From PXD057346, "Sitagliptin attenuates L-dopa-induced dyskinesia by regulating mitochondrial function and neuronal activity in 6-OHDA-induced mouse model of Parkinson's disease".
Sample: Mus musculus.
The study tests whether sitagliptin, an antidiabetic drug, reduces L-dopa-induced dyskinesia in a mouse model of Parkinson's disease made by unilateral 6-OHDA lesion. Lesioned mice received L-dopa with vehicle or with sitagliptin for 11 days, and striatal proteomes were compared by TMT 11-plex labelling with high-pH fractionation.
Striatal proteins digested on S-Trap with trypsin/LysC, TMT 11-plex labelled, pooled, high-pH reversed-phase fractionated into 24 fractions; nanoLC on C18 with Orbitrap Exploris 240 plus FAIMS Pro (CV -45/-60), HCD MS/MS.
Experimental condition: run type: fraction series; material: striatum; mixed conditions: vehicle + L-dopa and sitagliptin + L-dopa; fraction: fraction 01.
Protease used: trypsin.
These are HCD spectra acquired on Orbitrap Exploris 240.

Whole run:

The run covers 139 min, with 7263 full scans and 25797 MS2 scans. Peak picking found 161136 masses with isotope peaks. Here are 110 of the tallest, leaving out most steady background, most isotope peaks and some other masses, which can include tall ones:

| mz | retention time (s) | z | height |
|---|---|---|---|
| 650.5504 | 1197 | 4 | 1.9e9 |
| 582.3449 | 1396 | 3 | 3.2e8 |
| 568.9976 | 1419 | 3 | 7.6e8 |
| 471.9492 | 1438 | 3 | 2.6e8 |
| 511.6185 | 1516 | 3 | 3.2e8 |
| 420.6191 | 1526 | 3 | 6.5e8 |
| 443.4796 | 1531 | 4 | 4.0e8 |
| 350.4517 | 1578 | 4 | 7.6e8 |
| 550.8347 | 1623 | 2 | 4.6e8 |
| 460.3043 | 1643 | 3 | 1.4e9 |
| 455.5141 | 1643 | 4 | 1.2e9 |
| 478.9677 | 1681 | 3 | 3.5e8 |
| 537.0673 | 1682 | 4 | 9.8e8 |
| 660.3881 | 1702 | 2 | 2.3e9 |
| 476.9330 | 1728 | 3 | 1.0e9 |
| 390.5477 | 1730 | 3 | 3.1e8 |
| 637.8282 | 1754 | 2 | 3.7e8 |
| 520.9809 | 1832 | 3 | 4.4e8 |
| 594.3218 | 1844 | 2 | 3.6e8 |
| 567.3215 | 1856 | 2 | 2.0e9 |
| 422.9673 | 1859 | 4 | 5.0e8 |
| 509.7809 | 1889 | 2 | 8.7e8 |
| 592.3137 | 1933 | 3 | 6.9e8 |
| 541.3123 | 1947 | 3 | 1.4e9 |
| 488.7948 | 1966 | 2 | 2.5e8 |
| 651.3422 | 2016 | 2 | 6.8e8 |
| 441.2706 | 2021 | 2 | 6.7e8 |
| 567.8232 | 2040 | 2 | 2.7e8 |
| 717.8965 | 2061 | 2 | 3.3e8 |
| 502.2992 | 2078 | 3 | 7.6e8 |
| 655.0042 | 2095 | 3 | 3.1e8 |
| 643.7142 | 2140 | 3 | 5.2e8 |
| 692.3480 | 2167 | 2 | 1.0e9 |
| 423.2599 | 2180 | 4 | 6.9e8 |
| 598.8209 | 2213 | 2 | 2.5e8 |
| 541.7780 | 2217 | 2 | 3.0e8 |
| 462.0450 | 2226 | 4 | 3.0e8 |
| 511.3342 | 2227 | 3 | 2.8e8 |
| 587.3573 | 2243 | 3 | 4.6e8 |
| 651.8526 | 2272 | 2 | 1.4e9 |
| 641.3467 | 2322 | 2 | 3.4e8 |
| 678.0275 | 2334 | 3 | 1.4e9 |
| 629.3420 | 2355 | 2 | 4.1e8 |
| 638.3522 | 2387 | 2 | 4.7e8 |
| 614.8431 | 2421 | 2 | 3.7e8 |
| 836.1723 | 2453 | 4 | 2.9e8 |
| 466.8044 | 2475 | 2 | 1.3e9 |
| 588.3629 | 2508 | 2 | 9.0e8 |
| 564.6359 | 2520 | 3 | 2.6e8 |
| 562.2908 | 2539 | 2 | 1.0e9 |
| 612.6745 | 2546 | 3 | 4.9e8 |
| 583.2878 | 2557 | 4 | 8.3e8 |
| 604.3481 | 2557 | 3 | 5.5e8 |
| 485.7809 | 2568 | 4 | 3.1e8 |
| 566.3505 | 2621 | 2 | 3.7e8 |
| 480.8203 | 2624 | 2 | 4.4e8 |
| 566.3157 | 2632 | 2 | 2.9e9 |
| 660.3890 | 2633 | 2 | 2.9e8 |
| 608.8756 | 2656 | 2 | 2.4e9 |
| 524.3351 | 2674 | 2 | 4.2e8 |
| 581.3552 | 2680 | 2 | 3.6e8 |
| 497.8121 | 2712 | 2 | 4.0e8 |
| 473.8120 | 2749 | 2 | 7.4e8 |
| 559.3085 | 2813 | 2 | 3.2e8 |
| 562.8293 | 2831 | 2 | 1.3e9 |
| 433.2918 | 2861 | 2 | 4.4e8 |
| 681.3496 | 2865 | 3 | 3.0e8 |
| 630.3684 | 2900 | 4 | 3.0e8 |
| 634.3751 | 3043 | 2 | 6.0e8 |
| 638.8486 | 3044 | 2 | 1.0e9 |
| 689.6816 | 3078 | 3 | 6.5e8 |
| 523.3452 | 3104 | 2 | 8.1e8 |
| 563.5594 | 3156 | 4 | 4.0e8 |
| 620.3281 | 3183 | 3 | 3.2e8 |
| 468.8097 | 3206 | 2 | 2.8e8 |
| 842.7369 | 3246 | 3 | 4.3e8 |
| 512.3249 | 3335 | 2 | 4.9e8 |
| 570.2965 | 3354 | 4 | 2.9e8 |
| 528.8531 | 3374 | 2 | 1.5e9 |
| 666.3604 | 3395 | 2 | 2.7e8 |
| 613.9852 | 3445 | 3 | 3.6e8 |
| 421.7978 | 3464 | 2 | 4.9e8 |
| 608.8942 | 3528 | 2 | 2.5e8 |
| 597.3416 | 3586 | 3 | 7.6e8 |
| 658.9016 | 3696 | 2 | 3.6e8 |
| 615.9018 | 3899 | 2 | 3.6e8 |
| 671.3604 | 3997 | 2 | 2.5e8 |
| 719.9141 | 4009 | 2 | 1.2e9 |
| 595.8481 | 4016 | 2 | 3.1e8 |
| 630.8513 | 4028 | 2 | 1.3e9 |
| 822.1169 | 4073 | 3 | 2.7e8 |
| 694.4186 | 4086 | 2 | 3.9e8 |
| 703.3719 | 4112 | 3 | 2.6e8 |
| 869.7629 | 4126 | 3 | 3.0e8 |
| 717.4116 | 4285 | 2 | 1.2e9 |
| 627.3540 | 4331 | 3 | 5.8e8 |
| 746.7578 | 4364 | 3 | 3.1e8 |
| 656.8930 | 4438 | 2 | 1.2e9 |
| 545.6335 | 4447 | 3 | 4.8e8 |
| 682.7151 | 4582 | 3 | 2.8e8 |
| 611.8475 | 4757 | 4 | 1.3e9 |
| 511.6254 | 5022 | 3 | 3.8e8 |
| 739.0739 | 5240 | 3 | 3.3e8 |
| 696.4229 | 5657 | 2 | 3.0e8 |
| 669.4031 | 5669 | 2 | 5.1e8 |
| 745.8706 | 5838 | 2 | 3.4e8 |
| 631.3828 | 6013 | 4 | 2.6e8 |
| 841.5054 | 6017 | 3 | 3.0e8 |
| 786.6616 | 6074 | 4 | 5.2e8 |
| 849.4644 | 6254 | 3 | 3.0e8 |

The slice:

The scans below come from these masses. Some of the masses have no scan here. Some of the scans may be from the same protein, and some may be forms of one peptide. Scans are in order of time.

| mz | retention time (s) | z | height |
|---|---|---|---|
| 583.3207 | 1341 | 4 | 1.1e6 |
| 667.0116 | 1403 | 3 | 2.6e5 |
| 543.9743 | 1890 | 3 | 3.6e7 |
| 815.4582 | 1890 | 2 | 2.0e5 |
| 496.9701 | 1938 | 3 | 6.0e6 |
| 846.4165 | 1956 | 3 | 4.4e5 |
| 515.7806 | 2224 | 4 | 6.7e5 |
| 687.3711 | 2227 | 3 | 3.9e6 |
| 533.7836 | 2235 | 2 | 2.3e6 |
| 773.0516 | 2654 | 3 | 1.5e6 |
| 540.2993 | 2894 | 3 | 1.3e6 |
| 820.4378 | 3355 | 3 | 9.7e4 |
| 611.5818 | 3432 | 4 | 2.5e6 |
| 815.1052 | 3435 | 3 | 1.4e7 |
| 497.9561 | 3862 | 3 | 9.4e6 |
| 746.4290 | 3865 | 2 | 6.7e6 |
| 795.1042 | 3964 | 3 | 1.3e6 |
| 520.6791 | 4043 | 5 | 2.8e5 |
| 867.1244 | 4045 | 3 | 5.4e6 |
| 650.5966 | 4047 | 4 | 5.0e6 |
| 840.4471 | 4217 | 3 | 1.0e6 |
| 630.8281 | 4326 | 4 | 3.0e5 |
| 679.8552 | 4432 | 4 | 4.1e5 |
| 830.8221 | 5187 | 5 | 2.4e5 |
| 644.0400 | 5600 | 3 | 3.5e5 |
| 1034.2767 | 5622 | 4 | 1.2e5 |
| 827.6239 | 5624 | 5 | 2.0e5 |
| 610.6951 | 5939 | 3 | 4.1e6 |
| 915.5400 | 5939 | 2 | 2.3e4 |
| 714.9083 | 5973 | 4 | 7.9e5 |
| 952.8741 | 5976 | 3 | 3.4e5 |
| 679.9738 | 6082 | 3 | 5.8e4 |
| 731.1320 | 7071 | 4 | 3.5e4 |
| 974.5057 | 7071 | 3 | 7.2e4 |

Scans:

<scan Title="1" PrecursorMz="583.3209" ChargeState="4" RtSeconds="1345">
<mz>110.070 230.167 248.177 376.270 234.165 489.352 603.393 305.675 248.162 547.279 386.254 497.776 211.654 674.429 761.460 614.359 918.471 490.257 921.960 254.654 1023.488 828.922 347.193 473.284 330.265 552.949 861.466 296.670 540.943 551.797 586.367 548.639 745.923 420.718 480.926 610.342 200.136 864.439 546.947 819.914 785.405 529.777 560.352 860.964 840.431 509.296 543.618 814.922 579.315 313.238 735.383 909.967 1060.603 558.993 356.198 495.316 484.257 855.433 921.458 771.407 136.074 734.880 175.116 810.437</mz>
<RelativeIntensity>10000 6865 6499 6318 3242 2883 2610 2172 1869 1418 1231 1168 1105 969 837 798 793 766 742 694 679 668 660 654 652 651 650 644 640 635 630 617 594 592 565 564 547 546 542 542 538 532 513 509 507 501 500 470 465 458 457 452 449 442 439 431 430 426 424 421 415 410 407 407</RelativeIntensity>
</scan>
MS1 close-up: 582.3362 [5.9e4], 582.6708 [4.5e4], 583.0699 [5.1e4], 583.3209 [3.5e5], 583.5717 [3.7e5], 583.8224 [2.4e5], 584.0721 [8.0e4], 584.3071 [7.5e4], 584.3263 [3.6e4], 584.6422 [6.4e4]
Top hit: (+229.16)-HK(+229.16)DTENSPTTSANLK(+229.16) (confident, 99%)
Source protein: Breast carcinoma-amplified sequence 1 homolog (Bcas1, Q80YN3)
Annotated peaks:
110.070	immonium H
230.167	whole tag
376.270	y1
489.352	y2
490.257	b9³⁺
552.949	b11³⁺
586.367	y3-NH3
603.393	y3
674.429	y4
734.880	b9²⁺
735.383	b9²⁺ isotope
761.460	y5
785.405	b10²⁺
819.914	b11-H2O²⁺
828.922	b11²⁺
855.433	b12-H2O²⁺
864.439	b12²⁺
921.458	b13²⁺
921.960	b13²⁺ isotope
1060.603	y8

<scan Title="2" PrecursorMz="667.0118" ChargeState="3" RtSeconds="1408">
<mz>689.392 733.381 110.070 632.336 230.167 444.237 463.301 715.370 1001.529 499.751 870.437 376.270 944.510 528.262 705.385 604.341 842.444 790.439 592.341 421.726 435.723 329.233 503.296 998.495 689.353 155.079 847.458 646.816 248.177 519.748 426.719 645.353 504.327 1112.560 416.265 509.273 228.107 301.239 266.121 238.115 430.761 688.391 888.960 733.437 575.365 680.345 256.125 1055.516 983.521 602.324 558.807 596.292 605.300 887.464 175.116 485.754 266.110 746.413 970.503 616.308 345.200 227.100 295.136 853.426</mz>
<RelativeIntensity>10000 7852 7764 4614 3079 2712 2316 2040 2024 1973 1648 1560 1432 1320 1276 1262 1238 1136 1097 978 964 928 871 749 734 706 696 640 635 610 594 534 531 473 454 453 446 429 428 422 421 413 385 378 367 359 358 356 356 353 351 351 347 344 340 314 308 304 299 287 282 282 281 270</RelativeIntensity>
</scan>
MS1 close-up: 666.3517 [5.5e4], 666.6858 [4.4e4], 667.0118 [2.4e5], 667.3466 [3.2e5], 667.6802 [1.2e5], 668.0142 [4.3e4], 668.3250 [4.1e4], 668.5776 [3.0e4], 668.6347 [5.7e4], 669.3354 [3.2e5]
Top hit: (+229.16)-VSSETHQGPGTPESK(+229.16) (confident, 99%)
Source protein: Nuclear mitotic apparatus protein 1 (Numa1, E9Q7G0)
Annotated peaks:
110.070	immonium H
155.079	GP internal
227.100	PE internal
230.167	whole tag
238.115	PGT-H2O internal
256.125	PGT internal
266.121	HQ internal
301.239	a1
329.233	b1
345.200	y4²⁺
376.270	y1
416.265	b2
426.719	b6-H2O²⁺
435.723	b6²⁺
463.301	y2
499.751	b7²⁺
503.296	b3
519.748	b8-NH3²⁺
528.262	b8²⁺
592.341	y3
596.292	b10-H2O²⁺
604.341	a4
605.300	b10²⁺
632.336	b4
646.816	b11-H2O²⁺
689.392	y4
705.385	a5
715.370	b5-H2O
733.381	b5
790.439	y5
842.444	a6
847.458	y6
870.437	b6
944.510	y7
970.503	a7
983.521	y8-H2O
998.495	b7
1001.529	y8
1055.516	b8
1112.560	y9-NH3

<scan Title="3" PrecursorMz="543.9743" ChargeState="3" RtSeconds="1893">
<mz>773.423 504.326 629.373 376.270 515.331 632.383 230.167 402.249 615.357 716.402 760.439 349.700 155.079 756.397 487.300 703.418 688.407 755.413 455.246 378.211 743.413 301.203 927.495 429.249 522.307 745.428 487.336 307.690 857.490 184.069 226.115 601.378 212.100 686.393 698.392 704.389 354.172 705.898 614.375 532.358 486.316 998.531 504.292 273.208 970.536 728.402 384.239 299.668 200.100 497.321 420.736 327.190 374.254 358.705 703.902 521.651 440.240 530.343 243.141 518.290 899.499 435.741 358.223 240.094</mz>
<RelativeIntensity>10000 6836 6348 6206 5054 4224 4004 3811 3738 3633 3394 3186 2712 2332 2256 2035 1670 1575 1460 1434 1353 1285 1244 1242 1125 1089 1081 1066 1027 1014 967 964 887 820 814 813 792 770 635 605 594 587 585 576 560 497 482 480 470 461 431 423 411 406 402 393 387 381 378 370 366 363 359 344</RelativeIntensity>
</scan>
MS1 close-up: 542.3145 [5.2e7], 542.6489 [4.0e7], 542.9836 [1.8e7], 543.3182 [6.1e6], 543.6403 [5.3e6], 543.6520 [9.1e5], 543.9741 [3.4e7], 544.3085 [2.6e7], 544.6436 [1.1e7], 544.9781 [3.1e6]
Top hit: (+229.16)-ATLNSGPGAQQK(+229.16) (confident, 99%)
Source protein: CAP-Gly domain-containing linker protein 2 (Clip2, Q9Z0H8)
Annotated peaks:
155.079	GP internal
200.100	AQ internal
212.100	GPG internal
226.115	PGA internal
230.167	whole tag
273.208	a1
301.203	b1
354.172	PGAQ internal
374.254	a2
376.270	y1
384.239	b2-H2O
402.249	b2
420.736	y6-NH3²⁺
429.249	y6²⁺
486.316	y2-H2O
487.300	y2-NH3
487.336	a3
497.321	b3-H2O
504.326	y2
515.331	b3
601.378	a4
614.375	y3-H2O
615.357	y3-NH3
629.373	b4
632.383	y3
686.393	y4-NH3
688.407	a5
698.392	b5-H2O
703.418	y4
716.402	b5
743.413	y5-NH3
745.428	a6
755.413	b6-H2O
756.397	b6-NH3
760.439	y5
773.423	b6
857.490	y6
899.499	a8
927.495	b8
970.536	a9
998.531	b9

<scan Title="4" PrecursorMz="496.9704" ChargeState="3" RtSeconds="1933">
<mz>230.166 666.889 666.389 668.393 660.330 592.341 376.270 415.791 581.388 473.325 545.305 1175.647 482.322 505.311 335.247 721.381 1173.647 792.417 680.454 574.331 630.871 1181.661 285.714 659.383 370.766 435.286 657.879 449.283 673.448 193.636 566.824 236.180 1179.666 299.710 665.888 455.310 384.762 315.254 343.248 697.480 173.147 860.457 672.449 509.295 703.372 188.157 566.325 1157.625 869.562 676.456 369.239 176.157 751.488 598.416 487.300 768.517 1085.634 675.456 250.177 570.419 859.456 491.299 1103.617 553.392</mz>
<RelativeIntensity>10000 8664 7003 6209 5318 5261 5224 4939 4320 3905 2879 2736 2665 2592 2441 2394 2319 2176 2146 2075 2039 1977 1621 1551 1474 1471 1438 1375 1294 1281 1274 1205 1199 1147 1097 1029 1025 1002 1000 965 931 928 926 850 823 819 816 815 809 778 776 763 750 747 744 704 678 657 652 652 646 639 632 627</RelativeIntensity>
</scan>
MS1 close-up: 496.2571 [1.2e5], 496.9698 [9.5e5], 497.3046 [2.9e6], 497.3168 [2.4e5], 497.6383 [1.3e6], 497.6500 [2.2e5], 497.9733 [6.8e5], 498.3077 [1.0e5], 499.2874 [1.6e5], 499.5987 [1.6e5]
Top hit: (+229.16)-RLVVAESEK(+229.16) (confident, 99%)
Source protein: Nuclear mitotic apparatus protein 1 (Numa1, E9Q7G0)
Annotated peaks:
193.636	b1²⁺
230.166	whole tag
250.177	b2²⁺
299.710	b3²⁺
376.270	y1
384.762	b5²⁺
449.283	b6²⁺
482.322	b2-NH3
487.300	y2-H2O
505.311	y2
570.419	a3
574.331	y3-H2O
581.388	b3-NH3
592.341	y3
598.416	b3
680.454	b4-NH3
697.480	b4
703.372	y4-H2O
721.381	y4
751.488	b5-NH3
768.517	b5
792.417	y5

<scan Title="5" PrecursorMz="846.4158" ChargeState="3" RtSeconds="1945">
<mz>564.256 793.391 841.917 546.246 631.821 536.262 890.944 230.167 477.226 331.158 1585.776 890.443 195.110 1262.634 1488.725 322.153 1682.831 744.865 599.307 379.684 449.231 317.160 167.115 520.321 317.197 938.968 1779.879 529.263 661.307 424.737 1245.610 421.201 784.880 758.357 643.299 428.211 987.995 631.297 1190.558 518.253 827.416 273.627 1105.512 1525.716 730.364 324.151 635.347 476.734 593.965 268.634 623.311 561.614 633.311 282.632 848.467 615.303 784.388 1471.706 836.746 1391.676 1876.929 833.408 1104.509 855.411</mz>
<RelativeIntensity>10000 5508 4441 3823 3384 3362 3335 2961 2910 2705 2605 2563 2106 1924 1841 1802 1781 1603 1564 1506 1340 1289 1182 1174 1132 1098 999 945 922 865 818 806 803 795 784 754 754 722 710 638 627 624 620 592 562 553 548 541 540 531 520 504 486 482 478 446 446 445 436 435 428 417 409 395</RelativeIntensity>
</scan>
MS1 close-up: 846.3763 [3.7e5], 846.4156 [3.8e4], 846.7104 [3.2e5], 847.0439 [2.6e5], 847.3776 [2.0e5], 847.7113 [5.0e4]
Top hit: (+229.16)-SC(+57.02)SPPPPPPEPTSEGRDSGK(+229.16) (confident, 99%)
Source protein: Breast carcinoma-amplified sequence 1 homolog (Bcas1, Q80YN3)
Annotated peaks:
167.115	PP-CO internal
195.110	PP internal
230.167	whole tag
317.197	b1
324.151	PPE internal
421.201	PPPE internal
424.737	y6²⁺
449.231	a2
477.226	b2
518.253	PPPPE internal
520.321	y3
536.262	a3
546.246	b3-H2O
564.256	b3
615.303	PPPPPE internal
623.311	y10-NH3²⁺
631.821	y10²⁺
633.311	a4
635.347	y4
643.299	b4-H2O
661.307	b4
730.364	a5
744.865	y12²⁺
758.357	b5
784.388	y13-H2O²⁺
784.880	y13-NH3²⁺
793.391	y13²⁺
827.416	a6
833.408	y14-NH3²⁺
841.917	y14²⁺
848.467	y6
855.411	b6
890.443	y15²⁺
890.944	y15²⁺ isotope
938.968	y16²⁺
1245.610	y10-NH3
1262.634	y10
1391.676	y11
1471.706	y12-NH3
1488.725	y12
1585.776	y13
1682.831	y14
1779.879	y15
1876.929	y16

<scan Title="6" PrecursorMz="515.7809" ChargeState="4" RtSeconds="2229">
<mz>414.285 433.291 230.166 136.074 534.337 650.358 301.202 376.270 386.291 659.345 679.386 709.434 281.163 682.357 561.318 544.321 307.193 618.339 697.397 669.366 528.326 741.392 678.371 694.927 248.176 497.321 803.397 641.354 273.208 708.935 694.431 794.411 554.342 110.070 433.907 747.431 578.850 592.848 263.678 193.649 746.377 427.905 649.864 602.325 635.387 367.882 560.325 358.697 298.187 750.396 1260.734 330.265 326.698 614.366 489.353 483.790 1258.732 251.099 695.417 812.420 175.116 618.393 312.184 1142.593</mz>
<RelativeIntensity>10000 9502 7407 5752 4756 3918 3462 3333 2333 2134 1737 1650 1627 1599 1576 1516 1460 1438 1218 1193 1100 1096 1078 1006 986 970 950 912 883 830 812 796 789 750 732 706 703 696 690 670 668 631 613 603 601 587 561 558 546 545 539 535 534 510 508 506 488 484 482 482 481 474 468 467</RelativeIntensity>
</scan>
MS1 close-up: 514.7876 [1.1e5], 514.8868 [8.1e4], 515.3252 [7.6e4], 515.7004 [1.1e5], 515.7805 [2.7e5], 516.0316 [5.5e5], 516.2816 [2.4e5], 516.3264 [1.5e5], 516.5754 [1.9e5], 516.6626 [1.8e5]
Top hit: (+229.16)-AIM(+15.99)GSGK(+229.16)EDYTGK(+229.16) (confident, 99%)
Source protein: Spermine synthase (Sms, P97355)
Annotated peaks:
136.074	immonium Y
230.166	whole tag
273.208	a1
301.202	b1
376.270	y1
386.291	a2
414.285	b2
433.291	y2
497.321	b3-CH4SO
534.337	y3
544.321	GK(+229.16)E internal
554.342	b4-CH4SO
560.325	b7²⁺
561.318	b3
602.325	K(+229.16)ED internal
618.339	b4
641.354	y7-NH3²⁺
649.864	y7²⁺
659.345	GK(+229.16)ED internal
669.366	y8-H2O²⁺
678.371	y8²⁺
679.386	y4-H2O
682.357	b9²⁺
697.397	y4
741.392	y10-H2O²⁺
750.396	y10²⁺
794.411	y5-H2O
812.420	y5

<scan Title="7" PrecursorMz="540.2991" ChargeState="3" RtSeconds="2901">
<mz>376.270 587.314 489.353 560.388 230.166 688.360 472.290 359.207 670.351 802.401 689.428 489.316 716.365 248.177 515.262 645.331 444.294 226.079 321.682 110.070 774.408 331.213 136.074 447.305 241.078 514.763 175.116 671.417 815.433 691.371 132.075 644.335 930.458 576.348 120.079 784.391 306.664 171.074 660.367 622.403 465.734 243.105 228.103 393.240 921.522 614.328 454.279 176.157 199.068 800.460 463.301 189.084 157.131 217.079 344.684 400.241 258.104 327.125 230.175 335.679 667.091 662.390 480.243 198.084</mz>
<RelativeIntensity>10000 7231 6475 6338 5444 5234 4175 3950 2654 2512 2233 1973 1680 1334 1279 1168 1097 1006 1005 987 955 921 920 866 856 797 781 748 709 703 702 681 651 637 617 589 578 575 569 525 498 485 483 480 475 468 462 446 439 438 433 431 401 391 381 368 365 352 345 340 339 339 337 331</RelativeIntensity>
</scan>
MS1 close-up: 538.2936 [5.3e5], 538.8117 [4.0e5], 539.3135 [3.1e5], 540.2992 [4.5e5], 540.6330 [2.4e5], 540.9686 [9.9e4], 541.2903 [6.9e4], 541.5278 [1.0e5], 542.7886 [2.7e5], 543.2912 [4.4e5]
Top hit: (+229.16)-EIN(+0.98)TNQEALK(+229.16) (confident, 99%)
Source protein: V-type proton ATPase 116 kDa subunit a 1 (Atp6v0a1, Q9Z1G4)
Annotated peaks:
189.084	N(+0.98)T-CO internal
199.068	N(+0.98)T-H2O internal
217.079	N(+0.98)T internal
230.166	whole tag
243.105	NQ internal
258.104	QE internal
331.213	a1
359.207	b1
376.270	y1
400.241	y5-H2O²⁺
444.294	a2
454.279	b2-H2O
472.290	b2
489.353	y2
560.388	y3
587.314	b3
660.367	a4
670.351	b4-H2O
671.417	y4-H2O
688.360	b4
689.428	y4
774.408	a5
784.391	b5-H2O
800.460	y5-NH3
802.401	b5
930.458	b6

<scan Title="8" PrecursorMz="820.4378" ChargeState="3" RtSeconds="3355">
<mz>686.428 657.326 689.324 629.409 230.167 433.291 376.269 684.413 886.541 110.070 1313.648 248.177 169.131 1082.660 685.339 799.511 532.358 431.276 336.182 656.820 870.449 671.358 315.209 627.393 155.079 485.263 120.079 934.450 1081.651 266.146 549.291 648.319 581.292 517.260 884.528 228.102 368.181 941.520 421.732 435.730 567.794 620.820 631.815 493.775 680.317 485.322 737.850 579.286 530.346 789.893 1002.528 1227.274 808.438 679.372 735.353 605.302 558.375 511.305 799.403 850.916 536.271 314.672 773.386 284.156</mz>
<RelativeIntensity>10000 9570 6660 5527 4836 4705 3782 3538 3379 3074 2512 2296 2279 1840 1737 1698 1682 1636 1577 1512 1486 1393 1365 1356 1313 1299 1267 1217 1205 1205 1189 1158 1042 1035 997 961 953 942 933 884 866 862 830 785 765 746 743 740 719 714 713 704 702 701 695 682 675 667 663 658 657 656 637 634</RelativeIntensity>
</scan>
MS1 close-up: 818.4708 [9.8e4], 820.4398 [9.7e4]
Top hit: (+229.16)-RM(+15.99)SDAQVQTDPVSIGPVGK(+229.16) (confident, 99%)
Source protein: Breast carcinoma-amplified sequence 1 homolog (Bcas1, Q80YN3)
Annotated peaks:
155.079	GP internal
230.167	whole tag
266.146	PVS-H2O internal
284.156	PVS internal
315.209	y4²⁺
368.181	b4²⁺
376.269	y1
433.291	y2
517.260	b7²⁺
532.358	y3
581.292	b8²⁺
629.409	y4
631.815	b9²⁺
671.358	b4-CH4SO
680.317	b10-H2O²⁺
686.428	y5
689.324	b10²⁺
735.353	b4
737.850	b11²⁺
799.511	y6
870.449	b6-CH4SO
886.541	y7
934.450	b6
1082.660	y9
1313.648	b10-CH4SO

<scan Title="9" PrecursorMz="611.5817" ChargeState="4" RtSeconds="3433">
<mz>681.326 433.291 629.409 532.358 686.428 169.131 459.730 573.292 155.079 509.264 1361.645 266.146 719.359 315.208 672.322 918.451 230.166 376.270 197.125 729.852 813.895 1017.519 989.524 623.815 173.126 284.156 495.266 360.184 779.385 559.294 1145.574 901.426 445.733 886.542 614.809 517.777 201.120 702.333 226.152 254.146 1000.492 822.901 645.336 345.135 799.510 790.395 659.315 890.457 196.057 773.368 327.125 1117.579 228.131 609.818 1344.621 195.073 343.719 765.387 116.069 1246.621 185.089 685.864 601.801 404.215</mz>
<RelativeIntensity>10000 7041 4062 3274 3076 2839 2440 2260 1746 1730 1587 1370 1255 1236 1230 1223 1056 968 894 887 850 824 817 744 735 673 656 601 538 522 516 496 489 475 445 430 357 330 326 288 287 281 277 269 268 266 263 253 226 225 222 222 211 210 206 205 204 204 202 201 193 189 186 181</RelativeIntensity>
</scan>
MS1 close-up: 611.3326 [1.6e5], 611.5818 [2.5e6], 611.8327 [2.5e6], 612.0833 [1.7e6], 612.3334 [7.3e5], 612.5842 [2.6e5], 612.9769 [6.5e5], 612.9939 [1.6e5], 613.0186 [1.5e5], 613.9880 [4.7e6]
Against scan 8, this peptide measures about 15.99 Da lighter. The peaks in common include that scan's y1, y2, y3, y4, y4²⁺, y5, y6 and y7. Moved by the same mass, divided by the ion's charge: that scan's b4 to 719.359, b4²⁺ to 360.184, b6 to 918.451, b7²⁺ to 509.264, b8²⁺ to 573.292.
Top hit: (+229.16)-RMSDAQVQTDPVSIGPVGK(+229.16) (confident, 99%)
Source protein: Breast carcinoma-amplified sequence 1 homolog (Bcas1, Q80YN3)
Annotated peaks:
155.079	GP internal
169.131	PV-CO internal
173.126	SI-CO internal
197.125	PV internal
201.120	SI internal
228.131	QV internal
230.166	whole tag
254.146	GPV internal
266.146	PVS-H2O internal
284.156	PVS internal
315.208	y4²⁺
327.125	QTD-H2O internal
343.719	y5²⁺
345.135	QTD internal
360.184	b4²⁺
376.270	y1
433.291	y2
459.730	b6²⁺
509.264	b7²⁺
532.358	y3
573.292	b8²⁺
614.809	b9-H2O²⁺
623.815	b9²⁺
629.409	y4
672.322	b10-H2O²⁺
681.326	b10²⁺
686.428	y5
702.333	b4-NH3
719.359	b4
729.852	b11²⁺
773.368	b5-NH3
779.385	b12²⁺
790.395	b5
799.510	y6
813.895	b13-H2O²⁺
822.901	b13²⁺
886.542	y7
890.457	a6
901.426	b6-NH3
918.451	b6
989.524	a7
1000.492	b7-NH3
1017.519	b7
1117.579	a8
1145.574	b8
1246.621	b9
1344.621	b10-NH3
1361.645	b10

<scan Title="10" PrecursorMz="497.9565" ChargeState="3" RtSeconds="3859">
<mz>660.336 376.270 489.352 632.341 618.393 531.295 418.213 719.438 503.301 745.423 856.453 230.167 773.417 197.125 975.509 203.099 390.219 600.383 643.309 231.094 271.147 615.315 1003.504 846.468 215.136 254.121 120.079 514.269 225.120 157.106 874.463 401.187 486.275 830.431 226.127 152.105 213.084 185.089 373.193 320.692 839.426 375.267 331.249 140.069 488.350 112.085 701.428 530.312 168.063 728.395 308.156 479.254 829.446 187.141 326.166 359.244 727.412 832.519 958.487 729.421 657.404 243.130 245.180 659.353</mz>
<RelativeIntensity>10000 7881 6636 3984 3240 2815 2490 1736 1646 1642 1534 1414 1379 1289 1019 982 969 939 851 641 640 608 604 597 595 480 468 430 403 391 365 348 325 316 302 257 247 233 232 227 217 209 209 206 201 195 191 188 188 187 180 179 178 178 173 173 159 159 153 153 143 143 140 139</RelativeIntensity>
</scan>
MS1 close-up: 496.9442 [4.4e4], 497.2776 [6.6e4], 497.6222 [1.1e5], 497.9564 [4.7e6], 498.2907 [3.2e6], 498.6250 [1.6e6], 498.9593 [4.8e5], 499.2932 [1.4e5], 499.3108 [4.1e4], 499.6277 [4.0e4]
Top hit: RNFLELTELK(+229.16) (confident, 99%)
Source protein: V-type proton ATPase 116 kDa subunit a 1 (Atp6v0a1, Q9Z1G4)
Annotated peaks:
112.085	immonium R-NH3
120.079	immonium F
187.141	LT-CO internal
197.125	LT-H2O internal
203.099	TE-CO internal
213.084	TE-H2O internal
215.136	LT internal
225.120	LE-H2O internal
230.167	whole tag
231.094	TE internal
243.130	LE internal
245.180	y2²⁺
254.121	b2-NH3
271.147	b2
359.244	y1-NH3
376.270	y1
390.219	a3
401.187	b3-NH3
418.213	b3
489.352	y2
503.301	a4
514.269	b4-NH3
531.295	b4
600.383	y3-H2O
618.393	y3
632.341	a5
643.309	b5-NH3
660.336	b5
701.428	y4-H2O
719.438	y4
745.423	a6
773.417	b6
832.519	y5
846.468	a7
856.453	b7-H2O
874.463	b7
975.509	a8
1003.504	b8

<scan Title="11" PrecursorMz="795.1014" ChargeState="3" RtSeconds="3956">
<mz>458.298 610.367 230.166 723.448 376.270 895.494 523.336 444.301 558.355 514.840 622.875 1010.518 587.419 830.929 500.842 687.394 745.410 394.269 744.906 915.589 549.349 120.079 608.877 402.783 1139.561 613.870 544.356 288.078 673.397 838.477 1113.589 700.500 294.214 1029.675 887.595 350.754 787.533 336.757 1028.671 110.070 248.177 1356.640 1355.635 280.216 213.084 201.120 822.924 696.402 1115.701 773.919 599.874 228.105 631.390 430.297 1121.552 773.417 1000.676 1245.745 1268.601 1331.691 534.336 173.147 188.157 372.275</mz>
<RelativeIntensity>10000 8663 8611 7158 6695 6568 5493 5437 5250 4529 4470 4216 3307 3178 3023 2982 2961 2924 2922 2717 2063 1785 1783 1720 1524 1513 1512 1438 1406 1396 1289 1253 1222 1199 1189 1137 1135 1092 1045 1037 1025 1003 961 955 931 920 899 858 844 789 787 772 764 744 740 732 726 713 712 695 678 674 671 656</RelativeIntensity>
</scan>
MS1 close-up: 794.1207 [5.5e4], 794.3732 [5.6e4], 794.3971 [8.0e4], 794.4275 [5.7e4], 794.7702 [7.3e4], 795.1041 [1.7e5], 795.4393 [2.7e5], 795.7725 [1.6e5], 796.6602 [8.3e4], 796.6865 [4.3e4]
Top hit: (+229.16)-K(+229.16)ISQLSEEN(+0.98)GDLSFK(+229.16) (confident, 99%)
Source protein: Nuclear mitotic apparatus protein 1 (Numa1, E9Q7G0)
Annotated peaks:
120.079	immonium F
201.120	IS internal
230.166	whole tag
288.078	N(+0.98)GD internal
294.214	b1²⁺
350.754	b2²⁺
376.270	y1
394.269	b3²⁺
458.298	b4²⁺
514.840	b5²⁺
523.336	y2
549.349	b6-H2O²⁺
558.355	b6²⁺
587.419	b1
610.367	y3
613.870	b7-H2O²⁺
622.875	b7²⁺
687.394	b8²⁺
700.500	b2
723.448	y4
744.906	b9²⁺
745.410	b9²⁺ isotope
773.417	b10²⁺
773.919	b10²⁺ isotope
787.533	b3
830.929	b11²⁺
838.477	y5
887.595	a4
895.494	y6
915.589	b4
1000.676	a5
1010.518	y7
1028.671	b5
1029.675	b5 isotope
1115.701	b6
1121.552	y8-H2O
1139.561	y8
1268.601	y9
1355.635	y10
1356.640	y10 isotope

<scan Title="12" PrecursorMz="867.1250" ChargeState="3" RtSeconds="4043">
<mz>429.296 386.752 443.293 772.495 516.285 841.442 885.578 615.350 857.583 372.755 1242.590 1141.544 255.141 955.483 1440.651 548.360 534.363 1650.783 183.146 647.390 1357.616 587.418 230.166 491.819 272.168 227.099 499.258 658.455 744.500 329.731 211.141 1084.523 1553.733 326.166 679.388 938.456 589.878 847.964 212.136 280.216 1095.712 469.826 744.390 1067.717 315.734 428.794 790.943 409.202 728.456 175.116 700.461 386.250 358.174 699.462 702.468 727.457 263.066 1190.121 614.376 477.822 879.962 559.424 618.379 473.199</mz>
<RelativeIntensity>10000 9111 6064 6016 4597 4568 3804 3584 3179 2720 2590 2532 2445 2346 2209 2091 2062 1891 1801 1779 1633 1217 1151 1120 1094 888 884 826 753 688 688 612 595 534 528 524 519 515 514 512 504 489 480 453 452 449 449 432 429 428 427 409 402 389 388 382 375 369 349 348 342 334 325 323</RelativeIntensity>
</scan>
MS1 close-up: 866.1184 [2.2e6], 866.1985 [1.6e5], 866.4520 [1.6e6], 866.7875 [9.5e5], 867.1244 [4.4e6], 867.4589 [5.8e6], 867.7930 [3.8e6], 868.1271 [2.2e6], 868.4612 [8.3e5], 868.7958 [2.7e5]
Top hit: (+229.16)-K(+229.16)ANIPIM(+15.99)DTGENPEVPFPR (confident, 99%)
Source protein: V-type proton ATPase 116 kDa subunit a 1 (Atp6v0a1, Q9Z1G4)
Annotated peaks:
175.116	y1
183.146	IP-CO internal
211.141	IP internal
227.099	PE internal
230.166	whole tag
255.141	y2-NH3
263.066	M(+15.99)D internal
272.168	y2
326.166	PEV internal
329.731	b2²⁺
358.174	PIM(+15.99) internal
386.752	b3²⁺
443.293	b4²⁺
473.199	PIM(+15.99)D internal
491.819	b5²⁺
499.258	y4-NH3
516.285	y4
548.360	b6²⁺
559.424	a1
587.418	b1
615.350	y5
658.455	b2
679.388	b8²⁺
744.390	y6
744.500	a3
772.495	b3
841.442	y7
857.583	a4
879.962	b12²⁺
885.578	b4
938.456	y8-NH3
955.483	y8
1067.717	a6
1084.523	y9
1095.712	b6
1141.544	y10
1242.590	y11
1357.616	y12
1440.651	y13-CH4SO
1553.733	y14-CH4SO
1650.783	y15-CH4SO

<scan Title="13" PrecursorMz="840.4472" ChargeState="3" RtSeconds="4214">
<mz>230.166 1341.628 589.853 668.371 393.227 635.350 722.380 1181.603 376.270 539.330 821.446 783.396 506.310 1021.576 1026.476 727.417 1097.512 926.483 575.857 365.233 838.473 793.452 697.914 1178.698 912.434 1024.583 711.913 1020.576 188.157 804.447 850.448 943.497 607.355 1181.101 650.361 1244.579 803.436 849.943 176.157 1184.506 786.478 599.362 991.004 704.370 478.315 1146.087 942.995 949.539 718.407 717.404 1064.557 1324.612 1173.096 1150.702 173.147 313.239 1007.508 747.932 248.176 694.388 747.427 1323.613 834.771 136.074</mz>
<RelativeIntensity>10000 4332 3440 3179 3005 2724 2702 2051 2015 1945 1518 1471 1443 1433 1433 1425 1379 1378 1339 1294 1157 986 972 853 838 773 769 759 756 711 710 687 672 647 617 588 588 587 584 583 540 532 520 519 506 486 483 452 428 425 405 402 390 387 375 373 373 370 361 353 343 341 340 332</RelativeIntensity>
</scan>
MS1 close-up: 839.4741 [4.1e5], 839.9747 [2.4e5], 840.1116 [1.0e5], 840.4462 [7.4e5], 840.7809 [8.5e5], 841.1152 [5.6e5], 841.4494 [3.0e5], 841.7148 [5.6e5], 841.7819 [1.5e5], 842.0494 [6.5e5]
Top hit: (+229.16)-YLESVK(+229.16)PFANEDEYK(+229.16) (confident, 99%)
Source protein: Peroxisomal carnitine O-octanoyltransferase (Crot, Q9DC50)
Annotated peaks:
136.074	immonium Y
230.166	whole tag
365.233	a1
376.270	y1
393.227	b1
478.315	a2
506.310	b2
539.330	y2
589.853	b6²⁺
607.355	a3
635.350	b3
650.361	y3-H2O
668.371	y3
694.388	a4
704.370	b4-H2O
711.913	b8²⁺
722.380	b4
747.427	b9²⁺
747.932	b9²⁺ isotope
783.396	y4
793.452	a5
803.436	b5-H2O
804.447	b10²⁺
821.446	b5
834.771	precursor-NH3³⁺
849.943	y10²⁺
850.448	y10²⁺ isotope
912.434	y5
926.483	b12²⁺
942.995	y12²⁺
943.497	y12²⁺ isotope
991.004	b13²⁺
1007.508	y13²⁺
1026.476	y6
1097.512	y7
1150.702	a6
1178.698	b6
1244.579	y8
1323.613	y9-H2O
1324.612	y9-NH3
1341.628	y9

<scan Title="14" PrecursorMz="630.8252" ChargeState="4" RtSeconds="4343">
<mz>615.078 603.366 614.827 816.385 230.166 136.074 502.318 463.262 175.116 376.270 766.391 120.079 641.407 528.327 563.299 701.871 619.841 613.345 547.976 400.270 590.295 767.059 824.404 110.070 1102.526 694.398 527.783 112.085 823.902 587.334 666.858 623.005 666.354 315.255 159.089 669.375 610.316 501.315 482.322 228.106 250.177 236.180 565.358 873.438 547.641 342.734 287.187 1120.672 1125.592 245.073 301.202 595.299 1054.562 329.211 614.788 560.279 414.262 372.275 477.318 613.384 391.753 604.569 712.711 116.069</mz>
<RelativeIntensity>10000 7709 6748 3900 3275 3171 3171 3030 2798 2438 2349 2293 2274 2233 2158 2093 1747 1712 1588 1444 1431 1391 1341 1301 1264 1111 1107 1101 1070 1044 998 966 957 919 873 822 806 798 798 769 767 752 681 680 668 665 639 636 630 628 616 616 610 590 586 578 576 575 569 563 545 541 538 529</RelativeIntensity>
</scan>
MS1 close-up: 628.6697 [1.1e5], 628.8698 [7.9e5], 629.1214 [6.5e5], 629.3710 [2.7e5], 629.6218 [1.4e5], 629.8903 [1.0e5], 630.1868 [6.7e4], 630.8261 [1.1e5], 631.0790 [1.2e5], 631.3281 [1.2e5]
Top hit: (+229.16)-IRM(+15.99)EVDEALVFRPEWTQR (confident, 99%)
Source protein: EPM2A-interacting protein 1 (Epm2aip1, Q8VEH5)
Annotated peaks:
112.085	immonium R-NH3
120.079	immonium F
159.089	immonium W
175.116	y1
230.166	whole tag
250.177	b2²⁺
315.255	a1
482.322	b2-NH3
560.279	y8²⁺
590.295	y4
595.299	b8²⁺
614.827	precursor-CH4SO⁴⁺
615.078	precursor-CH4SO⁴⁺ isotope
666.354	y10²⁺
666.858	y10²⁺ isotope
701.871	y11²⁺
766.391	y12²⁺
816.385	y6
823.902	y13²⁺
824.404	y13²⁺ isotope
873.438	y14²⁺
1054.562	b7-CH4SO
1102.526	y8-NH3
1125.592	b8-CH4SO

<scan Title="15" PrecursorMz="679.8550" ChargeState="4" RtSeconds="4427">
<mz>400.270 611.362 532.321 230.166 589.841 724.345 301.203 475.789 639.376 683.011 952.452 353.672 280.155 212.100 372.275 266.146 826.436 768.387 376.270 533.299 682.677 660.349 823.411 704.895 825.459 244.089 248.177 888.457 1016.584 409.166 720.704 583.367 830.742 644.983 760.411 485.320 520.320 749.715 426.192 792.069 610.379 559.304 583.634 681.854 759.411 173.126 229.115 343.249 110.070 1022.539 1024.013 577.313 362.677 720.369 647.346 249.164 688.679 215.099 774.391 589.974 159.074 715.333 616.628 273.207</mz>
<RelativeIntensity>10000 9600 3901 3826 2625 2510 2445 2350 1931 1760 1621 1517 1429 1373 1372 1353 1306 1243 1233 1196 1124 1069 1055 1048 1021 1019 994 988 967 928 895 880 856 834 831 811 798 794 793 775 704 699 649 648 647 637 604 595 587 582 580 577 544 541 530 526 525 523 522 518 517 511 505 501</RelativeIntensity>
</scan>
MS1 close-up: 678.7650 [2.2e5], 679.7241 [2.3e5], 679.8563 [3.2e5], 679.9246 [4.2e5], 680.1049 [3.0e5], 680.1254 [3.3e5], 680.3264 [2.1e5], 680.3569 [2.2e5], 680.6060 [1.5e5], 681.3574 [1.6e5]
Top hit: (+229.16)-M(+15.99)VTM(+15.99)VEIDQMVIDGC(+57.02)K(+229.16)K(+229.16) (confident, 99%)
Source protein: Spermine synthase (Sms, P97355)
Annotated peaks:
230.166	whole tag
376.270	y1
475.789	y4²⁺
533.299	y5²⁺
559.304	b3-H2O
577.313	b3
589.841	y6²⁺
639.376	y7²⁺
660.349	b4-CH4SO
704.895	y8²⁺
724.345	b4
759.411	b5-CH4SO
760.411	y9-NH3²⁺
823.411	b5
826.436	y10²⁺
888.457	b6-CH4SO
952.452	b6

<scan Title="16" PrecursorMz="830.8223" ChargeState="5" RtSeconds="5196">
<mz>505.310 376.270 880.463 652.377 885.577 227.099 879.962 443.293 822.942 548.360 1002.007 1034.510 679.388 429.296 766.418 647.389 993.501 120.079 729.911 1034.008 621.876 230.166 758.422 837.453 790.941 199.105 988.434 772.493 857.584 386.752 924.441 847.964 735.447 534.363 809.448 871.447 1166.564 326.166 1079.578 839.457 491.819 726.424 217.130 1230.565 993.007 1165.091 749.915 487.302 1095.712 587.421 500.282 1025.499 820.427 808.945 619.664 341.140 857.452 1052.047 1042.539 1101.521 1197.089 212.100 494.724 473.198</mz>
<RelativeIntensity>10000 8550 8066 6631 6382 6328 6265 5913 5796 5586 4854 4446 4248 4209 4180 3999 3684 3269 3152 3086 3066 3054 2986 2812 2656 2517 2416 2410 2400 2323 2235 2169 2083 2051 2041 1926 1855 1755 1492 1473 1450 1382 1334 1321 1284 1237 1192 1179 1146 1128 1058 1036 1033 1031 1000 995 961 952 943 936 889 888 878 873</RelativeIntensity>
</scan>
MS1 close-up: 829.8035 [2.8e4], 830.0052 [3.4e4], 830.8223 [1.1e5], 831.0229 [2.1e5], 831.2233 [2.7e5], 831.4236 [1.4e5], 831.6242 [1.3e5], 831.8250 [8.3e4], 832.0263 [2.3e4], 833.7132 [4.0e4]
Compared with scan 12, the neutral mass is about 1550.72 Da heavier. The peaks in common include scan 12's b3²⁺, b4, b4²⁺, b5²⁺, b6, b6²⁺, b8²⁺ and b12²⁺.
Top hit: (+229.16)-K(+229.16)ANIPIM(+15.99)DTGENPEVPFPRDM(+15.99)IDLEANFEK(+229.16) (confident, 99%)
Source protein: V-type proton ATPase 116 kDa subunit a 1 (Atp6v0a1, Q9Z1G4)
Annotated peaks:
120.079	immonium F
199.105	PE-CO internal
212.100	NP internal
227.099	PE internal
230.166	whole tag
326.166	PEV internal
341.140	ENP internal
376.270	y1
386.752	b3²⁺
443.293	b4²⁺
473.198	PIM(+15.99)D internal
487.302	y2-H2O
491.819	b5²⁺
505.310	y2
548.360	b6²⁺
587.421	b1
621.876	b7²⁺
652.377	y3
679.388	b8²⁺
729.911	b9²⁺
749.915	b10-NH3²⁺
758.422	b10²⁺
766.418	y4
772.493	b3
820.427	y5-NH3
822.942	b11²⁺
837.453	y5
857.584	a4
871.447	b12-NH3²⁺
879.962	b12²⁺
880.463	b12²⁺ isotope
885.577	b4
993.007	b14²⁺
1002.007	y15-CH4SO²⁺
1025.499	y15-NH3²⁺
1034.008	y15²⁺
1034.510	y15²⁺ isotope
1042.539	b15²⁺
1079.578	y7
1095.712	b6

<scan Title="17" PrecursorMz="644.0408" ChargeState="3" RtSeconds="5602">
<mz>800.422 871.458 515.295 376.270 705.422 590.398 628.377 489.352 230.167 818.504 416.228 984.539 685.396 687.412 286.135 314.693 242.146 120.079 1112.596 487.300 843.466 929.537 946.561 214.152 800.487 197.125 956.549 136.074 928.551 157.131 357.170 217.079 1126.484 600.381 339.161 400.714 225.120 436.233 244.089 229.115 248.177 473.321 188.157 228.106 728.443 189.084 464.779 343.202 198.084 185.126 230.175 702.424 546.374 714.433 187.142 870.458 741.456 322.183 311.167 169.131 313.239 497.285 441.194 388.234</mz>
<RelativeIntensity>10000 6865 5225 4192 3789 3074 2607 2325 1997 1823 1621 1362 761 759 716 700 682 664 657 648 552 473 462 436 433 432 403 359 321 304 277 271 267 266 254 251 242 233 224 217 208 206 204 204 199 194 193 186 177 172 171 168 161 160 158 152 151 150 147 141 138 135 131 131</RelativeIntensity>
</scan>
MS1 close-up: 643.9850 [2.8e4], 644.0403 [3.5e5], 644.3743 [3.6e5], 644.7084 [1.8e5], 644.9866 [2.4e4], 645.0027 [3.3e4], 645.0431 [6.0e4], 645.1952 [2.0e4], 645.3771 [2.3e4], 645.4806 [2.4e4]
Top hit: (+229.16)-GEVLGDALQLDTLK(+229.16) (confident, 99%)
Source protein: Nuclear mitotic apparatus protein 1 (Numa1, E9Q7G0)
Annotated peaks:
157.131	AL-CO internal
185.126	AL internal
189.084	DT-CO internal
214.152	LQ-CO internal
217.079	DT internal
229.115	EV internal
230.167	whole tag
242.146	LQ internal
244.089	GDA internal
286.135	LGD internal
357.170	QLD internal
376.270	y1
388.234	a2
416.228	b2
464.779	y6-H2O²⁺
487.300	a3
489.352	y2
497.285	b3-H2O
515.295	b3
590.398	y3
600.381	a4
628.377	b4
685.396	b5
687.412	y4-H2O
705.422	y4
800.422	b6
800.487	y5-H2O
818.504	y5
843.466	a7
871.458	b7
928.551	y6-H2O
929.537	y6-NH3
946.561	y6
956.549	a8
984.539	b8
1112.596	b9

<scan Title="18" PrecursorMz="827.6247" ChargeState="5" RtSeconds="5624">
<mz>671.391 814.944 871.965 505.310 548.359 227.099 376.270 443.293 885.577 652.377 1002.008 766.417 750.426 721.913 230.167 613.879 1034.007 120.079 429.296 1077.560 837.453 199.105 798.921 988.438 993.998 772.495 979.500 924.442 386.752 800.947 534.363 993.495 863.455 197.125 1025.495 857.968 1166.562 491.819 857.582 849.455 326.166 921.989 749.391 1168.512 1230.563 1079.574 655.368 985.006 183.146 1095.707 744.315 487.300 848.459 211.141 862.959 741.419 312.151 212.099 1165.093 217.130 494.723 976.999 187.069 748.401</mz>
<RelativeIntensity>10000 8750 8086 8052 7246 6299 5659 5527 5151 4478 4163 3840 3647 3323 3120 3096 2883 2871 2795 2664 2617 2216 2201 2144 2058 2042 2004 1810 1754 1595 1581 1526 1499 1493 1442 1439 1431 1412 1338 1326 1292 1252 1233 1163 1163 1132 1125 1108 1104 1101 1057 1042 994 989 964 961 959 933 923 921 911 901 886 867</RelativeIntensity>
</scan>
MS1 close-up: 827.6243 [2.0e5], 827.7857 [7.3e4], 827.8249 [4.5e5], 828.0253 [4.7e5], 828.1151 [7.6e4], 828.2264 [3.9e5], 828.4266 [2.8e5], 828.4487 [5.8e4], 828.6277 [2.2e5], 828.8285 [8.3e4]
Compared with scan 16, the neutral mass is about 15.99 Da lighter. Shared peaks include that scan's b6²⁺, y1, y2, y3, y4, y5, y7 and y15²⁺. Shifted by that mass, divided by the ion's charge: scan 16's b7²⁺ to 613.879, b8²⁺ to 671.391, b9²⁺ to 721.913, b10²⁺ to 750.426, b11²⁺ to 814.944.
Top hit: (+229.16)-K(+229.16)ANIPIMDTGENPEVPFPRDM(+15.99)IDLEANFEK(+229.16) (confident, 99%)
Source protein: V-type proton ATPase 116 kDa subunit a 1 (Atp6v0a1, Q9Z1G4)
Annotated peaks:
120.079	immonium F
183.146	IP-CO internal
187.069	GE internal
197.125	VP internal
199.105	PE-CO internal
211.141	IP internal
212.099	NP internal
227.099	PE internal
230.167	whole tag
326.166	PEV internal
376.270	y1
386.752	b3²⁺
443.293	b4²⁺
487.300	y2-H2O
491.819	b5²⁺
505.310	y2
548.359	b6²⁺
613.879	b7²⁺
652.377	y3
671.391	b8²⁺
721.913	b9²⁺
741.419	b10-H2O²⁺
748.401	y4-H2O
749.391	y4-NH3
750.426	b10²⁺
766.417	y4
772.495	b3
814.944	b11²⁺
837.453	y5
857.582	a4
862.959	b12-H2O²⁺
863.455	b12-NH3²⁺
871.965	b12²⁺
885.577	b4
985.006	b14²⁺
1002.008	y15-CH4SO²⁺
1025.495	y15-NH3²⁺
1034.007	y15²⁺
1079.574	y7
1095.707	b6

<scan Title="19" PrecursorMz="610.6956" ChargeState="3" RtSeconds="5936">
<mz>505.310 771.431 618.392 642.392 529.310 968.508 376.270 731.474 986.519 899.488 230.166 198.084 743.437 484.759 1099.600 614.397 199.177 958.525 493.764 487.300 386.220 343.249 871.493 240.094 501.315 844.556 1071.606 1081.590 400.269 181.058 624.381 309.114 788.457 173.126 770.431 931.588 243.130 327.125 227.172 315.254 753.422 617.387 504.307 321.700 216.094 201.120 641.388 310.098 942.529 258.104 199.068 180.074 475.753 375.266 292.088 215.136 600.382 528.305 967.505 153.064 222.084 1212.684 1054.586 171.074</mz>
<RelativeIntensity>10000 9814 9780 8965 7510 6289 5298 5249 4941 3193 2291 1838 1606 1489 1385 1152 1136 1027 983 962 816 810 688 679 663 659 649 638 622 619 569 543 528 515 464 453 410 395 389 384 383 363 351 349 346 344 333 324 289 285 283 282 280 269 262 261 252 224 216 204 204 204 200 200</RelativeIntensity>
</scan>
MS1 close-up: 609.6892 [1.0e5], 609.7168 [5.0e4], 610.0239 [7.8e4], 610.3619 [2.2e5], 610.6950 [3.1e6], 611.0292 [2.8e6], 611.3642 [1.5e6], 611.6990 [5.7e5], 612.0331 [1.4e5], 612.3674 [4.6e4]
Top hit: (+229.16)-IGELEQSLLLEK(+229.16) (confident, 99%)
Source protein: CAP-Gly domain-containing linker protein 2 (Clip2, Q9Z0H8)
Annotated peaks:
173.126	SL-CO internal
198.084	QS-H2O internal
199.177	LL-CO internal
201.120	SL internal
215.136	EL-CO internal
216.094	QS internal
227.172	LL internal
230.166	whole tag
240.094	EQ-H2O internal
243.130	EL internal
258.104	EQ internal
315.254	a1
343.249	b1
376.270	y1
400.269	b2
487.300	y2-H2O
501.315	a3
505.310	y2
529.310	b3
600.382	y3-H2O
614.397	a4
618.392	y3
624.381	b4-H2O
642.392	b4
731.474	y4
743.437	a5
753.422	b5-H2O
771.431	b5
844.556	y5
871.493	a6
899.488	b6
931.588	y6
958.525	a7
968.508	b7-H2O
986.519	b7
1071.606	a8
1081.590	b8-H2O
1099.600	b8
1212.684	b9

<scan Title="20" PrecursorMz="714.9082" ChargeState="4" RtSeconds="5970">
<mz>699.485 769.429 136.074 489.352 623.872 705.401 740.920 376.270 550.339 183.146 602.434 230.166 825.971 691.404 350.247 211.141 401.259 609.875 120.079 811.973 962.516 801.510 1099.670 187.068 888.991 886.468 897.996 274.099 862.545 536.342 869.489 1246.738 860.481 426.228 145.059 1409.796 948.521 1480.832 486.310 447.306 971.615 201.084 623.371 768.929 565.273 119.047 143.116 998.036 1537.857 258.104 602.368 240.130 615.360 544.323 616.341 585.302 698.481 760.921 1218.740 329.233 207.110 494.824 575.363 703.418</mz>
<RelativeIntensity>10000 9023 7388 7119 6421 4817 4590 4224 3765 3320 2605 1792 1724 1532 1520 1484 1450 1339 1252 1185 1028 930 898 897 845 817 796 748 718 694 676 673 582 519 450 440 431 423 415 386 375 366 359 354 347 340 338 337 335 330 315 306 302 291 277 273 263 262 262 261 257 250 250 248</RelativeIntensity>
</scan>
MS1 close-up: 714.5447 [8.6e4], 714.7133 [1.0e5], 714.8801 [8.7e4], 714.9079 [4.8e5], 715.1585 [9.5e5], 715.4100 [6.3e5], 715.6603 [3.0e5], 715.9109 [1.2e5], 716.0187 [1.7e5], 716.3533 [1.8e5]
Top hit: (+229.16)-VK(+229.16)DLGQFYAGLSGEAYPIIK(+229.16) (confident, 99%)
Source protein: EPM2A-interacting protein 1 (Epm2aip1, Q8VEH5)
Annotated peaks:
120.079	immonium F
136.074	immonium Y
145.059	SG internal
183.146	PI-CO internal
187.068	GE internal
201.084	EA internal
211.141	PI internal
230.166	whole tag
258.104	GEA internal
274.099	SGE internal
329.233	b1
350.247	y4²⁺
376.270	y1
401.259	b3²⁺
486.310	b5²⁺
489.352	y2
550.339	b6²⁺
602.434	y3
615.360	b7-NH3²⁺
623.872	b7²⁺
699.485	y4
705.401	b8²⁺
740.920	b9²⁺
760.921	b10-NH3²⁺
769.429	b10²⁺
801.510	b3
825.971	b11²⁺
860.481	b12-H2O²⁺
862.545	y5
869.489	b12²⁺
888.991	b13-H2O²⁺
897.996	b13²⁺
962.516	b14²⁺
971.615	b5
998.036	b15²⁺
1099.670	b6
1218.740	a7
1246.738	b7
1409.796	b8
1480.832	b9
1537.857	b10

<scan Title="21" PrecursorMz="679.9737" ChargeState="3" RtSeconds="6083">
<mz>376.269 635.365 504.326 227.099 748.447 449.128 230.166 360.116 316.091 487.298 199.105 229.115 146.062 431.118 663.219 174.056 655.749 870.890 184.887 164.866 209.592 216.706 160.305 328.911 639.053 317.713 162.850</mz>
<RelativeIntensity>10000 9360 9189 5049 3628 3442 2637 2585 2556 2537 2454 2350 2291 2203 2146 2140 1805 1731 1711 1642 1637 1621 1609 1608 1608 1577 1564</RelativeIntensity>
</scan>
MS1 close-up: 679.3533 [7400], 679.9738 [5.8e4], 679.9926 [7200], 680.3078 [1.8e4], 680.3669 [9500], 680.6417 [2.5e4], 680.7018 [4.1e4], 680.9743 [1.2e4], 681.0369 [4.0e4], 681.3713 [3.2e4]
Top hit: (+42.01)-MEGM(+15.99)DVDLDPELMQK(+229.16) (fairly confident, 85%)
Source protein: Protein ILRUN (Ilrun, Q3TT38)
Annotated peaks:
146.062	a1
174.056	b1
199.105	PE-CO internal
227.099	PE internal
229.115	DL internal
230.166	whole tag
360.116	b3
376.269	y1
449.128	EGM(+15.99)D internal
487.298	y2-NH3
504.326	y2
635.365	y3
748.447	y4

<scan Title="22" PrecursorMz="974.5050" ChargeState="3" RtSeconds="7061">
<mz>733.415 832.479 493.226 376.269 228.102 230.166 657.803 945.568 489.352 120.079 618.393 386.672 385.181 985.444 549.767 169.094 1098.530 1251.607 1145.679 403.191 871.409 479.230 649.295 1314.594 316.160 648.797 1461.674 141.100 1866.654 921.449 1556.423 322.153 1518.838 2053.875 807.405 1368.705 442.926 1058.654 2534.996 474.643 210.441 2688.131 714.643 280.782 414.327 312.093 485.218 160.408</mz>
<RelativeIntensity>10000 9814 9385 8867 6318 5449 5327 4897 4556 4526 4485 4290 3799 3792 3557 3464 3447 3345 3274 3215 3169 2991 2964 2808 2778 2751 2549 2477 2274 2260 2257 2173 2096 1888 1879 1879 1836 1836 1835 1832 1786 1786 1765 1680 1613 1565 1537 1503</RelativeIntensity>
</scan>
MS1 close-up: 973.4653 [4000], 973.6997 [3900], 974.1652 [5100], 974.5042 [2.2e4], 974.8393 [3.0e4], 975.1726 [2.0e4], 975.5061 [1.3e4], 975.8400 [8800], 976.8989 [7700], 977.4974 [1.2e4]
Top hit: (+229.16)-HM(+15.99)EEVNLTDFPAFSIIVDELK(+229.16) (confident, 99%)
Source protein: EPM2A-interacting protein 1 (Epm2aip1, Q8VEH5)
Annotated peaks:
120.079	immonium F
141.100	PA-CO internal
169.094	PA internal
230.166	whole tag
316.160	FPA internal
322.153	b3²⁺
376.269	y1
386.672	b4²⁺
403.191	PAFS internal
489.352	y2
493.226	b6²⁺
549.767	b7²⁺
618.393	y3
648.797	b9-H2O²⁺
649.295	b9-NH3²⁺
657.803	b9²⁺
733.415	y4
807.405	b5-CH4SO
832.479	y5
871.409	b5
921.449	b6-CH4SO
945.568	y6
985.444	b6
1058.654	y7
1098.530	b7
1145.679	y8
1314.594	b9
1461.674	b10

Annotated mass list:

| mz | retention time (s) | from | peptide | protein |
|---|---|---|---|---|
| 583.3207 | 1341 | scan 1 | (+229.16)-HK(+229.16)DTENSPTTSANLK(+229.16) | Bcas1 |
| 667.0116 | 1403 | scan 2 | (+229.16)-VSSETHQGPGTPESK(+229.16) | Numa1 |
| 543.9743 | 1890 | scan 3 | (+229.16)-ATLNSGPGAQQK(+229.16) | Clip2 |
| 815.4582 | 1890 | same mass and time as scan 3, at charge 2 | (+229.16)-ATLNSGPGAQQK(+229.16) | Clip2 |
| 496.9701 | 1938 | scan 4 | (+229.16)-RLVVAESEK(+229.16) | Numa1 |
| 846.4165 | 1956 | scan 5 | (+229.16)-SC(+57.02)SPPPPPPEPTSEGRDSGK(+229.16) | Bcas1 |
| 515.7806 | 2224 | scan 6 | (+229.16)-AIM(+15.99)GSGK(+229.16)EDYTGK(+229.16) | Sms |
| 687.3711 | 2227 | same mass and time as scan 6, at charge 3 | (+229.16)-AIM(+15.99)GSGK(+229.16)EDYTGK(+229.16) | Sms |
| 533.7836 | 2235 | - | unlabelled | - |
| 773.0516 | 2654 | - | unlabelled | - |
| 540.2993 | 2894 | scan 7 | (+229.16)-EIN(+0.98)TNQEALK(+229.16) | Atp6v0a1 |
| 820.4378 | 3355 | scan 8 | (+229.16)-RM(+15.99)SDAQVQTDPVSIGPVGK(+229.16) | Bcas1 |
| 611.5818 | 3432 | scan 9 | (+229.16)-RMSDAQVQTDPVSIGPVGK(+229.16) | Bcas1 |
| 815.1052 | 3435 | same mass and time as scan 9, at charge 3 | (+229.16)-RMSDAQVQTDPVSIGPVGK(+229.16) | Bcas1 |
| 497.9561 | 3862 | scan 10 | RNFLELTELK(+229.16) | Atp6v0a1 |
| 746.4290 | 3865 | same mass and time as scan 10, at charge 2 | RNFLELTELK(+229.16) | Atp6v0a1 |
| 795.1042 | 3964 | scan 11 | (+229.16)-K(+229.16)ISQLSEEN(+0.98)GDLSFK(+229.16) | Numa1 |
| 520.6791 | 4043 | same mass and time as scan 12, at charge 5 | (+229.16)-K(+229.16)ANIPIM(+15.99)DTGENPEVPFPR | Atp6v0a1 |
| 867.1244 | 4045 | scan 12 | (+229.16)-K(+229.16)ANIPIM(+15.99)DTGENPEVPFPR | Atp6v0a1 |
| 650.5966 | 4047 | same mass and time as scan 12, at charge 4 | (+229.16)-K(+229.16)ANIPIM(+15.99)DTGENPEVPFPR | Atp6v0a1 |
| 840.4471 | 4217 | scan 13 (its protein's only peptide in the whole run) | (+229.16)-YLESVK(+229.16)PFANEDEYK(+229.16) | Crot (rests on one peptide) |
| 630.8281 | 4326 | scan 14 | (+229.16)-IRM(+15.99)EVDEALVFRPEWTQR | Epm2aip1 |
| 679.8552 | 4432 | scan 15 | (+229.16)-M(+15.99)VTM(+15.99)VEIDQMVIDGC(+57.02)K(+229.16)K(+229.16) | Sms |
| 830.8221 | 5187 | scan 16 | (+229.16)-K(+229.16)ANIPIM(+15.99)DTGENPEVPFPRDM(+15.99)IDLEANFEK(+229.16) | Atp6v0a1 |
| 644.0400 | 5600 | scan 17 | (+229.16)-GEVLGDALQLDTLK(+229.16) | Numa1 |
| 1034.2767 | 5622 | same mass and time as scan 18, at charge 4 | (+229.16)-K(+229.16)ANIPIMDTGENPEVPFPRDM(+15.99)IDLEANFEK(+229.16) | Atp6v0a1 |
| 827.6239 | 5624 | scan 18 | (+229.16)-K(+229.16)ANIPIMDTGENPEVPFPRDM(+15.99)IDLEANFEK(+229.16) | Atp6v0a1 |
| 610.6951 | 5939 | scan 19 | (+229.16)-IGELEQSLLLEK(+229.16) | Clip2 |
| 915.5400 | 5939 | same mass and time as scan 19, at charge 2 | (+229.16)-IGELEQSLLLEK(+229.16) | Clip2 |
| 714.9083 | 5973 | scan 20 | (+229.16)-VK(+229.16)DLGQFYAGLSGEAYPIIK(+229.16) | Epm2aip1 |
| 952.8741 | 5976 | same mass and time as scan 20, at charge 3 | (+229.16)-VK(+229.16)DLGQFYAGLSGEAYPIIK(+229.16) | Epm2aip1 |
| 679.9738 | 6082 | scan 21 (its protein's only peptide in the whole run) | (+42.01)-MEGM(+15.99)DVDLDPELMQK(+229.16) | Ilrun (rests on one peptide) |
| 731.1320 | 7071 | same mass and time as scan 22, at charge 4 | (+229.16)-HM(+15.99)EEVNLTDFPAFSIIVDELK(+229.16) | Epm2aip1 |
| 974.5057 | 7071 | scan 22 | (+229.16)-HM(+15.99)EEVNLTDFPAFSIIVDELK(+229.16) | Epm2aip1 |

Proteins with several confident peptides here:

- Scans 1, 5, 8 and 9: 3 peptides of Breast carcinoma-amplified sequence 1 homolog (Bcas1, Q80YN3). These scans cover residues 354-368, 388-407 and 613-631 of its 633 residues.
- Scans 2, 4, 11 and 17: 4 peptides of Nuclear mitotic apparatus protein 1 (Numa1, E9Q7G0). These scans cover residues 310-324, 404-417, 1249-1257 and 1972-1986 of its 2094 residues.
- Scans 3 and 19: 2 peptides of CAP-Gly domain-containing linker protein 2 (Clip2, Q9Z0H8). These scans cover residues 471-482 and 634-645 of its 1047 residues.
- Scans 6 and 15: 2 peptides of Spermine synthase (Sms, P97355). These scans cover residues 180-192 and 215-231 of its 366 residues.
- Scans 7, 10, 12, 16 and 18: 4 peptides of V-type proton ATPase 116 kDa subunit a 1 (Atp6v0a1, Q9Z1G4). These scans cover residues 74-103 and 110-129 of its 839 residues.
- Scans 14, 20 and 22: 3 peptides of EPM2A-interacting protein 1 (Epm2aip1, Q8VEH5). These scans cover residues 8-25, 426-446 and 523-542 of its 606 residues.